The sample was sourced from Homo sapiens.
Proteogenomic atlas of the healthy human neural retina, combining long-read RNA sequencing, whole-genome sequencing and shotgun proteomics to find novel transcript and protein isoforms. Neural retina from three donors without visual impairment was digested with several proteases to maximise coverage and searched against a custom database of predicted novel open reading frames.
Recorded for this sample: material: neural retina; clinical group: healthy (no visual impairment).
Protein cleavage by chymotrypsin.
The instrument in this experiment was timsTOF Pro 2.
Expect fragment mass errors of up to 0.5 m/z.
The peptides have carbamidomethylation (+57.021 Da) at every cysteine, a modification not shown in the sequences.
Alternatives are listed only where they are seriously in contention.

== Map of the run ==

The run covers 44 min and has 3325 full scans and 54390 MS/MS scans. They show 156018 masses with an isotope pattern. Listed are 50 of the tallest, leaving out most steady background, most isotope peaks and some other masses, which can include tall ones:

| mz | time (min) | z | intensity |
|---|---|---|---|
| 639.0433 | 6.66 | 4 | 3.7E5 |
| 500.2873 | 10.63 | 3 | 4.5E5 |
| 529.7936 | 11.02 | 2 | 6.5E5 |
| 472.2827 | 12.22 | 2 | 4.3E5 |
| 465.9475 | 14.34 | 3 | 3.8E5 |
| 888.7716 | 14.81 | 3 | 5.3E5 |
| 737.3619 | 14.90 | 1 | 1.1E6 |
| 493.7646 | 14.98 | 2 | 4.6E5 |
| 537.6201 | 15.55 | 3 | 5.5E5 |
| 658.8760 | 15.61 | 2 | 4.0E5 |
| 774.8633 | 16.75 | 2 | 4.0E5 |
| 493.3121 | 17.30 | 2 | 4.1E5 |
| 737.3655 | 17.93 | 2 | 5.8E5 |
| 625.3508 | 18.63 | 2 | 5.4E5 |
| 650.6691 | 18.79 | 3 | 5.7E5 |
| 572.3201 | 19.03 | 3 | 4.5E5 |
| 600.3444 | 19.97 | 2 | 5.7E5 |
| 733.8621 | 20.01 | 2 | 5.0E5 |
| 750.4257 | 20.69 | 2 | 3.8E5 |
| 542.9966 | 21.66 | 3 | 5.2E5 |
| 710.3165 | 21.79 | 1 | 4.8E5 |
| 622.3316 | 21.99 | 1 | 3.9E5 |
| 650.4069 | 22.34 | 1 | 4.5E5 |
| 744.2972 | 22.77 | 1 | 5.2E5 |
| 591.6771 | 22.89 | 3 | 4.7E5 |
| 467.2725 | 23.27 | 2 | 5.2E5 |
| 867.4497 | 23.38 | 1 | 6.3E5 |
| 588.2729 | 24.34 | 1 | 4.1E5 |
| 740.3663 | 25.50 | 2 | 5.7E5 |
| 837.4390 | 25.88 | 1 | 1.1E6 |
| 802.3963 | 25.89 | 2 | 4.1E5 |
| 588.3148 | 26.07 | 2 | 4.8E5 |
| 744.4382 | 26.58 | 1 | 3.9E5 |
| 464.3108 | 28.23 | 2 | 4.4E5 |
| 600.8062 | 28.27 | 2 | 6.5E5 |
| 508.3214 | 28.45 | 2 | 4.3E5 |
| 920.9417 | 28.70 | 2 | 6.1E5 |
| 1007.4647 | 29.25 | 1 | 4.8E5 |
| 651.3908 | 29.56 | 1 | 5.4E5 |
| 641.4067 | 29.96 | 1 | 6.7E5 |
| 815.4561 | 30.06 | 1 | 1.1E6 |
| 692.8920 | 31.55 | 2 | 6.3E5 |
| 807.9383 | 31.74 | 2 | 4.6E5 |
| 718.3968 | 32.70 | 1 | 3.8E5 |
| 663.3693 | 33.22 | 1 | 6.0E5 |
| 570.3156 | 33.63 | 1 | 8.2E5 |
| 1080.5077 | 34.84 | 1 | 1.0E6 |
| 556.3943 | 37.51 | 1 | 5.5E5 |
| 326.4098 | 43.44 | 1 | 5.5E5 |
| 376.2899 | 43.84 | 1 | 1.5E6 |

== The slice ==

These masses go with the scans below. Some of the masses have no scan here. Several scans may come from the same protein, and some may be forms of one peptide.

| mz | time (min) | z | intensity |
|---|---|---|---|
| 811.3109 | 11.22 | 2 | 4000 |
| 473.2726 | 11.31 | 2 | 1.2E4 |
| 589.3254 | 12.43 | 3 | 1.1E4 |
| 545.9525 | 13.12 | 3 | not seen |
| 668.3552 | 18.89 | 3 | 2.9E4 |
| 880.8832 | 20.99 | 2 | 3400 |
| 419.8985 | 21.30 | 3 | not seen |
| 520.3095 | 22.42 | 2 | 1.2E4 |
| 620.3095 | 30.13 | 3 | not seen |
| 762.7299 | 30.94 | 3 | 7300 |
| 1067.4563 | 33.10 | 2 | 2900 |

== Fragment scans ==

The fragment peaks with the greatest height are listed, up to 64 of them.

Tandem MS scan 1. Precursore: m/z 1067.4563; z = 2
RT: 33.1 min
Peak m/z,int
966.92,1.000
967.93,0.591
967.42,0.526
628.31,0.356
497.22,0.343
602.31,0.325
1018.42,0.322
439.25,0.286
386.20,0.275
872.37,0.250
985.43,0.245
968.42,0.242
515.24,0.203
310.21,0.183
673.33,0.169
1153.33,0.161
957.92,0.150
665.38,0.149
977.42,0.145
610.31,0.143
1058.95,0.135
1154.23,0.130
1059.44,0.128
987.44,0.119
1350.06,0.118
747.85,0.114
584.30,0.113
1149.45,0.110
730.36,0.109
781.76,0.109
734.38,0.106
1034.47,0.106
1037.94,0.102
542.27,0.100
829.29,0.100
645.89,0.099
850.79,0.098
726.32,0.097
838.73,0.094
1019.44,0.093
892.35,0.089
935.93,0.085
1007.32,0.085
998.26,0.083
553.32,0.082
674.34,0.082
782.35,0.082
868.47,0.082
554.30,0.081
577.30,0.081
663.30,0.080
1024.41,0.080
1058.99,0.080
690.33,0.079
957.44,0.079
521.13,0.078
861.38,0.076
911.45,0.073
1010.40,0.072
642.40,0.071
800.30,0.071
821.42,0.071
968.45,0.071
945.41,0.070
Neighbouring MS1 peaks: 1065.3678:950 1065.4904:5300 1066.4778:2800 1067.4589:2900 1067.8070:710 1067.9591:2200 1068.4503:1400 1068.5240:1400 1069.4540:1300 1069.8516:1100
Peak identities:
| m/z | ion |
|---|---|
| 966.92 | y16^2 |
| 628.31 | b6 |
| 497.22 | b5-H2O |
| 602.31 | y4 |
| 1018.42 | y8 |
| 439.25 | y3 |
| 386.20 | b4 |
| 872.37 | b8 |
| 985.43 | b9 |
| 515.24 | b5 |
| 310.21 | y2 |
| 673.33 | y5 |
| 610.31 | b6-H2O |
| 584.30 | y4-H2O |
| 1149.45 | y9 |
| 726.32 | b7-NH3 |
| 1019.44 | y8+i |
| 674.34 | y5+i |
| 957.44 | a9 |
Suggested sequence: SNPSELDELMSEEAYEKY (prob. 0.99)

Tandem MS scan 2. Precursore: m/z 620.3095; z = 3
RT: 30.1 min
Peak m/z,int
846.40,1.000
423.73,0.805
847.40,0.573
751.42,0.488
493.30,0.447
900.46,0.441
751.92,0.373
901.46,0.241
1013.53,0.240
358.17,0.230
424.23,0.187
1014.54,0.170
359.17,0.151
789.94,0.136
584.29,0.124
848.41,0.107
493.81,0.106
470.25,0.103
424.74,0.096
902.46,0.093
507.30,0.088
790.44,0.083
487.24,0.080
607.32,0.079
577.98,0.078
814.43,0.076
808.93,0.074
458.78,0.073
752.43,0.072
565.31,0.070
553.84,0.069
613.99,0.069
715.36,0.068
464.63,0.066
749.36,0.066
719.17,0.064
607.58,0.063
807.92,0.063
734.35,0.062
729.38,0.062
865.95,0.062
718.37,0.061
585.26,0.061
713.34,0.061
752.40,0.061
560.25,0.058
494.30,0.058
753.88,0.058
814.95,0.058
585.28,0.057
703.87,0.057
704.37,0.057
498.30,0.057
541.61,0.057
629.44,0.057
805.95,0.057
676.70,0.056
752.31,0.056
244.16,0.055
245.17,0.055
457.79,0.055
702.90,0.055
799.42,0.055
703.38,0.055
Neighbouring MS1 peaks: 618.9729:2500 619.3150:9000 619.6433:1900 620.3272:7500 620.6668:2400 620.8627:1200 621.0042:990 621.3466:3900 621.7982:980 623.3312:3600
Peak identities:
| m/z | ion |
|---|---|
| 846.40 | y7 |
| 423.73 | y7^2 |
| 751.42 | y13^2 |
| 900.46 | b9 |
| 901.46 | b9+i |
| 1013.53 | b10 |
| 358.17 | b4 |
| 1014.54 | b10+i |
| 789.94 | b15-H2O^2 |
| 584.29 | b6-H2O |
| 507.30 | b10^2 |
| 487.24 | y4-H2O |
| 808.93 | y14^2 |
| 715.36 | b7 |
| 749.36 | y6 |
| 865.95 | y15^2 |
| 629.44 | y11^2 |
| 245.17 | y2-H2O |
| 702.90 | y12^2 |
Suggested sequence: AGNDPFLKGIPEDKNPF (prob. 0.90)

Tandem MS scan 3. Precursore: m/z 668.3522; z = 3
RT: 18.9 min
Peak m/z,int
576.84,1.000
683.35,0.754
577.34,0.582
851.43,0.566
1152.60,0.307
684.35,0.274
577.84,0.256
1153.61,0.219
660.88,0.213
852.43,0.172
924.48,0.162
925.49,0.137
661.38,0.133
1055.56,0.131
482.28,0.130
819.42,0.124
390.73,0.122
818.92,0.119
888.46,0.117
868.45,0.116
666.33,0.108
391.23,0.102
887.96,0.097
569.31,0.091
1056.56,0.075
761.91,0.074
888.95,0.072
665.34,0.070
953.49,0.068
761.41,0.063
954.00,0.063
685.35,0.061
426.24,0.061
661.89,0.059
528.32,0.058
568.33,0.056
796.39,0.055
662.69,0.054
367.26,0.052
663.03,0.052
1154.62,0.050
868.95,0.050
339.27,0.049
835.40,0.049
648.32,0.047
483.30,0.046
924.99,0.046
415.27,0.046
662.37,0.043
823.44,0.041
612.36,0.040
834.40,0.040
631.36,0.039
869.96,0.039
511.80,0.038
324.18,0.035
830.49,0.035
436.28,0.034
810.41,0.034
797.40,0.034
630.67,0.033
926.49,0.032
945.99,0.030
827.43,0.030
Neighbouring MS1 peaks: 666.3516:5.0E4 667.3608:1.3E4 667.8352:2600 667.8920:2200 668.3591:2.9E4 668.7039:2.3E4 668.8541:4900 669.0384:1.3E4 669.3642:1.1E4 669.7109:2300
Peak identities:
| m/z | ion |
|---|---|
| 576.84 | y10^2 |
| 683.35 | b7 |
| 851.43 | b9 |
| 1152.60 | y10 |
| 684.35 | b7+i |
| 1153.61 | y10+i |
| 660.88 | y12^2 |
| 852.43 | b9+i |
| 1055.56 | y9 |
| 482.28 | b5 |
| 390.73 | b8^2 |
| 818.92 | y15^2 |
| 868.45 | y16^2 |
| 666.33 | b7-NH3 |
| 887.96 | b17^2 |
| 569.31 | b6 |
| 1056.56 | y9+i |
| 665.34 | b7-H2O |
| 953.49 | y18^2 |
| 761.41 | y14^2 |
| 426.24 | b9^2 |
| 528.32 | y9^2 |
| 367.26 | b4 |
| 483.30 | b5+i |
| 924.99 | y17^2 |
| 415.27 | y7^2 |
| 612.36 | y11^2 |
| 834.40 | b9-NH3 |
| 631.36 | b13^2 |
Suggested sequence: PGLVDSNPAPPESQEKKPL (prob. 0.99)

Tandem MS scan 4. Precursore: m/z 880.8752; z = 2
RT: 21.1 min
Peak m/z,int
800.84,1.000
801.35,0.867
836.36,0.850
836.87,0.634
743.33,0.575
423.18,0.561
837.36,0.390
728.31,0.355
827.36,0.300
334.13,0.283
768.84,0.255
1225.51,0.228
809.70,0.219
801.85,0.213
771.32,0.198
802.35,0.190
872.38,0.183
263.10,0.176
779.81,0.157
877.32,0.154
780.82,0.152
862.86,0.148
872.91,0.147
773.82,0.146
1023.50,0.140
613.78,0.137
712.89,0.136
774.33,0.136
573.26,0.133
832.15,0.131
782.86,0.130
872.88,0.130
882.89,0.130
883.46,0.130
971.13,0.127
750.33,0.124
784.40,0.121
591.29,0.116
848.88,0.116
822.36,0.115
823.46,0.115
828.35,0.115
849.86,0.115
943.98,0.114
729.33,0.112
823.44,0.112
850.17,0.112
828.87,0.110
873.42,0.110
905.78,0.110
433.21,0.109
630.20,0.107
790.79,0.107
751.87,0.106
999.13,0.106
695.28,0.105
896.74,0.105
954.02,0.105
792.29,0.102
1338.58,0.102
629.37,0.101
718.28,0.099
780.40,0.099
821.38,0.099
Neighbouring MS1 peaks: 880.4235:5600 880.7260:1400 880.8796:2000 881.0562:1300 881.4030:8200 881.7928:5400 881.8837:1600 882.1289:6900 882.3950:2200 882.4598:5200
Peak identities:
| m/z | ion |
|---|---|
| 800.84 | b14^2 |
| 836.36 | b15^2 |
| 743.33 | b13^2 |
| 423.18 | y4 |
| 837.36 | y8 |
| 728.31 | b6 |
| 1225.51 | b11 |
| 773.82 | y14^2 |
| 573.26 | b5-H2O |
| 591.29 | b5 |
| 729.33 | b6+i |
| 1338.58 | b12 |
Suggested sequence: TLDCTHPVEDGIM(ox)DAA (prob. 0.99)

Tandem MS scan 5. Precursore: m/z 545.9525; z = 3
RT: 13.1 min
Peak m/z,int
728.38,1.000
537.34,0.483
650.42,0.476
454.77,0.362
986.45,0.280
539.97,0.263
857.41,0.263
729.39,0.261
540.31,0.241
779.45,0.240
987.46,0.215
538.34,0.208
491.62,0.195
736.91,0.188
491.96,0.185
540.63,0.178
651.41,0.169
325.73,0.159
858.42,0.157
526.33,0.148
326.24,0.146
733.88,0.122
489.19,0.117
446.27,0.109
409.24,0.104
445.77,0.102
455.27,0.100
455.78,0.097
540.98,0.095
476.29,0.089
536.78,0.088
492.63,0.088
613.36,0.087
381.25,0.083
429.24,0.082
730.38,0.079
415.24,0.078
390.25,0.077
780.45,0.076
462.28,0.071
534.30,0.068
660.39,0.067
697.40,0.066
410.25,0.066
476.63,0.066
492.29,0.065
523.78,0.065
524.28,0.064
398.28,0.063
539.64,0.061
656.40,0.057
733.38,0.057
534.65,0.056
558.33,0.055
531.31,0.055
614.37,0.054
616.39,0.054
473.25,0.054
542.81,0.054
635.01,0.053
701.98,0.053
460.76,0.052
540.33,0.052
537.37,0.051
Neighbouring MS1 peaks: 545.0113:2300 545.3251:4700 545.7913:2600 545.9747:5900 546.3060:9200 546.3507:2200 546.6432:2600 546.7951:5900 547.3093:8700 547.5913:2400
Peak identities:
| m/z | ion |
|---|---|
| 728.38 | b8 |
| 537.34 | y4 |
| 650.42 | y5 |
| 454.77 | y7^2 |
| 986.45 | b10 |
| 539.97 | parent-H2O^3 |
| 857.41 | b9 |
| 729.39 | b8+i |
| 779.45 | y6 |
| 987.46 | b10+i |
| 651.41 | y5+i |
| 325.73 | y5^2 |
| 858.42 | b9+i |
| 526.33 | b6 |
| 409.24 | y3 |
| 445.77 | y7-H2O^2 |
| 455.27 | b5 |
| 613.36 | b7 |
| 381.25 | b4-NH3 |
| 429.24 | b9^2 |
| 390.25 | y6^2 |
| 780.45 | y6+i |
| 398.28 | b4 |
| 733.38 | y13^2 |
Suggested sequence: GLARGASDEEIKRAY (prob. 0.99)

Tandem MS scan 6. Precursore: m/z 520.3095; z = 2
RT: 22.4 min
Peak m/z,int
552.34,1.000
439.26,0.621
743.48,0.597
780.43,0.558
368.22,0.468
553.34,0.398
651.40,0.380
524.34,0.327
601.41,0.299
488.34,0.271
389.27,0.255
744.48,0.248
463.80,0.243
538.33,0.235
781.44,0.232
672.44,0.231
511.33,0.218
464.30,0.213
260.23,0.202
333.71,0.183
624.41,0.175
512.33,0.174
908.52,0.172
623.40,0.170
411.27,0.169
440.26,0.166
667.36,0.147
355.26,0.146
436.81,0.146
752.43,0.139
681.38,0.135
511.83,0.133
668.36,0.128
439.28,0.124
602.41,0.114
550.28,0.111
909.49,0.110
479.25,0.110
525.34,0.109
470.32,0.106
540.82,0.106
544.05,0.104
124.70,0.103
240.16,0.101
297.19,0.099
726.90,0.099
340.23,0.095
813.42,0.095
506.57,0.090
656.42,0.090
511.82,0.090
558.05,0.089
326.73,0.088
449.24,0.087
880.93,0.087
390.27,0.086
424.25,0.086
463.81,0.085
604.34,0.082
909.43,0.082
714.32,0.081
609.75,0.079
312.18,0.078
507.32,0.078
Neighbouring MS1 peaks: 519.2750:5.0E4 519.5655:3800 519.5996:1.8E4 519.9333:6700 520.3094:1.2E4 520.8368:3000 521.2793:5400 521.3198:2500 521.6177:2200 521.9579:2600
Peak identities:
| m/z | ion |
|---|---|
| 552.34 | b6 |
| 439.26 | b5 |
| 743.48 | y7 |
| 780.43 | b8 |
| 368.22 | b4 |
| 553.34 | b6+i |
| 651.40 | b7 |
| 601.41 | y5 |
| 488.34 | y4 |
| 389.27 | y3 |
| 744.48 | y7+i |
| 781.44 | b8+i |
| 672.44 | y6 |
| 511.33 | parent-H2O^2 |
| 260.23 | y2 |
| 908.52 | b9 |
| 602.41 | y5+i |
| 470.32 | y4-H2O |
| 297.19 | b3 |
| 340.23 | a4 |
| 390.27 | y3+i |
| 909.43 | b9+i |
Suggested sequence: (pyro)-QGKAAIVEKL (prob. 0.99)

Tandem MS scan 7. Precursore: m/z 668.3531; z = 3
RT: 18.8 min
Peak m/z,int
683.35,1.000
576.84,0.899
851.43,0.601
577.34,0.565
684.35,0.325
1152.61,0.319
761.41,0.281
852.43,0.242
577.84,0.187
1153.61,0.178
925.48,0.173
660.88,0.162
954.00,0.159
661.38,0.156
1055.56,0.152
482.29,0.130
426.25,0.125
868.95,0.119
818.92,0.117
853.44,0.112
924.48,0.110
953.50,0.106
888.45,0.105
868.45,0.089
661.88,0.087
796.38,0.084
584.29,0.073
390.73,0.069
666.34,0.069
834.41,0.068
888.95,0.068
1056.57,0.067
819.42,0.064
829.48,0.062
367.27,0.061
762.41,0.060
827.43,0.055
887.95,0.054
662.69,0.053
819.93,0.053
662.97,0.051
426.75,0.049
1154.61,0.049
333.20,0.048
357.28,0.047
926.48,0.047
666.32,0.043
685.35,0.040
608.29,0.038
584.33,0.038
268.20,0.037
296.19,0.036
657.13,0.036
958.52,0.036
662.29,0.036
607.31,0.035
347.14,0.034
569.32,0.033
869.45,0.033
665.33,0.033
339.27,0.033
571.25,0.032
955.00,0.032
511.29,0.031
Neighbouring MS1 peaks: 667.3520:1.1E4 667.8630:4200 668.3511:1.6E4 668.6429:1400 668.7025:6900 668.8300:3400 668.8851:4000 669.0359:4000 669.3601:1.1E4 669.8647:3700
The same precursor as scan 3 and at about the same time. Recurring here: scan 3's y10, y10^2, y12^2, y14^2, y15^2, y16^2, y17^2 and y18^2.
Peak identities:
| m/z | ion |
|---|---|
| 683.35 | b7 |
| 576.84 | y10^2 |
| 851.43 | b9 |
| 684.35 | b7+i |
| 1152.61 | y10 |
| 761.41 | y14^2 |
| 852.43 | b9+i |
| 1153.61 | y10+i |
| 925.48 | y17^2 |
| 660.88 | y12^2 |
| 1055.56 | y9 |
| 482.29 | b5 |
| 426.25 | b9^2 |
| 818.92 | y15^2 |
| 953.50 | y18^2 |
| 868.45 | y16^2 |
| 666.34 | b7-NH3 |
| 834.41 | b9-NH3 |
| 1056.57 | y9+i |
| 829.48 | y7 |
| 367.27 | b4 |
| 887.95 | b17^2 |
| 357.28 | y3 |
| 268.20 | b3 |
| 958.52 | y8 |
| 569.32 | b6 |
| 665.33 | b7-H2O |
Suggested sequence: PGLVDSNPAPPESQEKKPL (prob. 0.99)

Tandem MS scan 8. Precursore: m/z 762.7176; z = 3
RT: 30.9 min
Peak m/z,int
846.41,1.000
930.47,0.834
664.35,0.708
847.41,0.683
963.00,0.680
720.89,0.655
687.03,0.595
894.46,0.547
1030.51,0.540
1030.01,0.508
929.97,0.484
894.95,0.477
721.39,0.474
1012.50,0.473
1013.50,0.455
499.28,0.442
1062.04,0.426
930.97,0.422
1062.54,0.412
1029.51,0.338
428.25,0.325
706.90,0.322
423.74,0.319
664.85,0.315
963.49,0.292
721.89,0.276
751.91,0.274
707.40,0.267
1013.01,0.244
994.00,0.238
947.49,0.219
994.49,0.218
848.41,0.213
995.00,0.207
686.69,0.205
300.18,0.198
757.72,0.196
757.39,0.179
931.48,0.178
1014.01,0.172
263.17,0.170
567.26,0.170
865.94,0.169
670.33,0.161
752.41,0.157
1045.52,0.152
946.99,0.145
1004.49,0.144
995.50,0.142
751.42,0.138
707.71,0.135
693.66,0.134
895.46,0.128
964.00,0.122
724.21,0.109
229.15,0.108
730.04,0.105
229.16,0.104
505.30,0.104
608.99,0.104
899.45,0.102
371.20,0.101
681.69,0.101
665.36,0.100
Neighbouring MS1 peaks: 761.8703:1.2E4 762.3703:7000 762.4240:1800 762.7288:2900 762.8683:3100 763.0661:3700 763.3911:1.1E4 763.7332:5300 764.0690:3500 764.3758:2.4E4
Compared with scan 2, this peptide measures about 427.22 Da heavier. The peaks in common include scan 2's y7, y7^2, y13^2 and y15^2. Shifted by that mass, divided by the ion's charge: scan 2's b10^2 to 720.89 (b14^2 here).
Peak identities:
| m/z | ion |
|---|---|
| 846.41 | y7 |
| 930.47 | y17^2 |
| 664.35 | b13^2 |
| 847.41 | y7+i |
| 720.89 | b14^2 |
| 687.03 | y19^3 |
| 894.46 | y16^2 |
| 1030.01 | y19^2 |
| 1012.50 | b19^2 |
| 499.28 | b5 |
| 428.25 | b4 |
| 423.74 | y7^2 |
| 994.00 | y18^2 |
| 300.18 | b3 |
| 263.17 | y2 |
| 865.94 | y15^2 |
| 670.33 | b7 |
| 751.42 | y13^2 |
| 229.15 | b2 |
| 730.04 | y20^3 |
| 505.30 | y4 |
Suggested sequence: VEAQAGNDPFLKGIPEDKNPF (prob. 0.99)

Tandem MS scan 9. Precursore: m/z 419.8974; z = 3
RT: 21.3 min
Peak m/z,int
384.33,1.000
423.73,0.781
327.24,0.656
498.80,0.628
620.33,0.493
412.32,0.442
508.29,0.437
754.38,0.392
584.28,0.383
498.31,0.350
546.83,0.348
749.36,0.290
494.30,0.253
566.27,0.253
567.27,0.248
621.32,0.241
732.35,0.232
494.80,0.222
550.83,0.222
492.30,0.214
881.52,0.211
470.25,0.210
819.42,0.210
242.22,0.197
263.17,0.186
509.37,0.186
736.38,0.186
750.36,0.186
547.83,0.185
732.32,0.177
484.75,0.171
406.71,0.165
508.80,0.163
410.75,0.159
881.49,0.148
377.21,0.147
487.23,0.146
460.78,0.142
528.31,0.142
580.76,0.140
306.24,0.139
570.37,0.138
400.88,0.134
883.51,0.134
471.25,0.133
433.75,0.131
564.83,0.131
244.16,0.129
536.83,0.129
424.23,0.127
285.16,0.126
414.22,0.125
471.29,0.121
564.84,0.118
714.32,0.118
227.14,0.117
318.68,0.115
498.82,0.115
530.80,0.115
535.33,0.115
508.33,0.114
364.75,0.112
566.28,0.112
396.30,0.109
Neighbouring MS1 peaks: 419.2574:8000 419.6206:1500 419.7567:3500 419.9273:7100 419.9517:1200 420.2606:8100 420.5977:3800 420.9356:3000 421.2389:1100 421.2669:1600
Against scan 2, this peptide measures about 601.24 Da lighter. Recurring here: that scan's y6 and y7^2. Shifted by that mass, divided by the ion's charge: that scan's b10 to 412.32 (b4 here), y14^2 to 508.80 (y9^2 here).
Peak identities:
| m/z | ion |
|---|---|
| 384.33 | a4 |
| 423.73 | y7^2 |
| 620.33 | y5 |
| 412.32 | b4 |
| 498.31 | b9^2 |
| 546.83 | b10^2 |
| 749.36 | y6 |
| 621.32 | y5+i |
| 881.52 | b8 |
| 242.22 | b2 |
| 263.17 | y2 |
| 508.80 | y9^2 |
| 377.21 | y3 |
| 487.23 | y4-H2O |
Suggested sequence: LKGIPEDKNPF (prob. 0.99)

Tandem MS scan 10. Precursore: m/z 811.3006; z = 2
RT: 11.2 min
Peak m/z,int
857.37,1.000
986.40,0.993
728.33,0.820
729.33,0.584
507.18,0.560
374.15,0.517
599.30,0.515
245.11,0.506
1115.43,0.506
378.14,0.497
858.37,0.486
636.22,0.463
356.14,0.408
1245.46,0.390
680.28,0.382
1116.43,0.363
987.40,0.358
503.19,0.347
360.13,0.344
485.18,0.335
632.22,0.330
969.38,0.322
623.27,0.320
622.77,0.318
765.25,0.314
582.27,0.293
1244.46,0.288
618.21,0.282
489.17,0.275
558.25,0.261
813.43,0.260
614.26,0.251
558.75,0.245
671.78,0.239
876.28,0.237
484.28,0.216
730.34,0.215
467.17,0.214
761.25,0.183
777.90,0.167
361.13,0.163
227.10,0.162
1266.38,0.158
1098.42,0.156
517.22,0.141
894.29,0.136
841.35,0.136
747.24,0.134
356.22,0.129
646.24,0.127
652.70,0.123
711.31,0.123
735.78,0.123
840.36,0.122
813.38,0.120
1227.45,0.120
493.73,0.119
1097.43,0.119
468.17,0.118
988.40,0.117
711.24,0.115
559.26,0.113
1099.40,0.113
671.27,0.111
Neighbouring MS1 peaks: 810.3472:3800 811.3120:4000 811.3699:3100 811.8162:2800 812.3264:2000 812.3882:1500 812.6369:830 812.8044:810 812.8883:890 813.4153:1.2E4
Peak identities:
| m/z | ion |
|---|---|
| 857.37 | b7 |
| 986.40 | b8 |
| 728.33 | b6 |
| 507.18 | y4 |
| 599.30 | b5 |
| 1115.43 | b9 |
| 378.14 | y3 |
| 858.37 | b7+i |
| 636.22 | y5 |
| 356.14 | b3 |
| 1116.43 | b9+i |
| 987.40 | b8+i |
| 969.38 | b8-NH3 |
| 765.25 | y6 |
| 582.27 | b5-NH3 |
| 1244.46 | b10 |
| 618.21 | y5-H2O |
| 489.17 | y4-H2O |
| 876.28 | y7-H2O |
| 484.28 | b4 |
| 467.17 | b4-NH3 |
| 1266.38 | y10 |
| 1098.42 | b9-NH3 |
| 894.29 | y7 |
| 747.24 | y6-H2O |
| 711.31 | b6-NH3 |
| 840.36 | b7-NH3 |
| 1227.45 | b10-NH3 |
| 1097.43 | b9-H2O |
| 1099.40 | b9-NH3+i |
Suggested sequence: QINQDEEEEEDED (prob. 0.99)

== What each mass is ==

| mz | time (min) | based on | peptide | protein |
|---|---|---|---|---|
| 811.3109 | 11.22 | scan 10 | QINQDEEEEEDED | RPL22 |
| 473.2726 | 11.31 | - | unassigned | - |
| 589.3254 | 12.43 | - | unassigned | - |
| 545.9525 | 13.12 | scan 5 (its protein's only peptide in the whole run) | GLARGASDEEIKRAY | DNAJB1 (rests on one peptide) |
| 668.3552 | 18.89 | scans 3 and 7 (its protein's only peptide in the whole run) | PGLVDSNPAPPESQEKKPL | COX17 (rests on one peptide) |
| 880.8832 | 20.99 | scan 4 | TLDCTHPVEDGIM(ox)DAA | RPL22 |
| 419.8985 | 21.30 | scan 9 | LKGIPEDKNPF | GNGT2 |
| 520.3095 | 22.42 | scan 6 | (pyro)-QGKAAIVEKL | NUTF2 |
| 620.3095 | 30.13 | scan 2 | AGNDPFLKGIPEDKNPF | GNGT2 |
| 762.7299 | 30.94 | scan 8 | VEAQAGNDPFLKGIPEDKNPF | GNGT2 |
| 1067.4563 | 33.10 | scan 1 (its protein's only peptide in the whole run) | SNPSELDELMSEEAYEKY | GCSH (rests on one peptide) |

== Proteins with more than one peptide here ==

- Scans 2, 8 and 9: 3 peptides of Guanine nucleotide-binding protein G(I)/G(S)/G(O) subunit gamma-T2 (GNGT2, O14610). These scans cover residues 40-60 of its 69 residues.
- Scans 4 and 10: 2 peptides of Large ribosomal subunit protein eL22 (RPL22, P35268). These scans cover residues 22-37 and 116-128 of its 128 residues.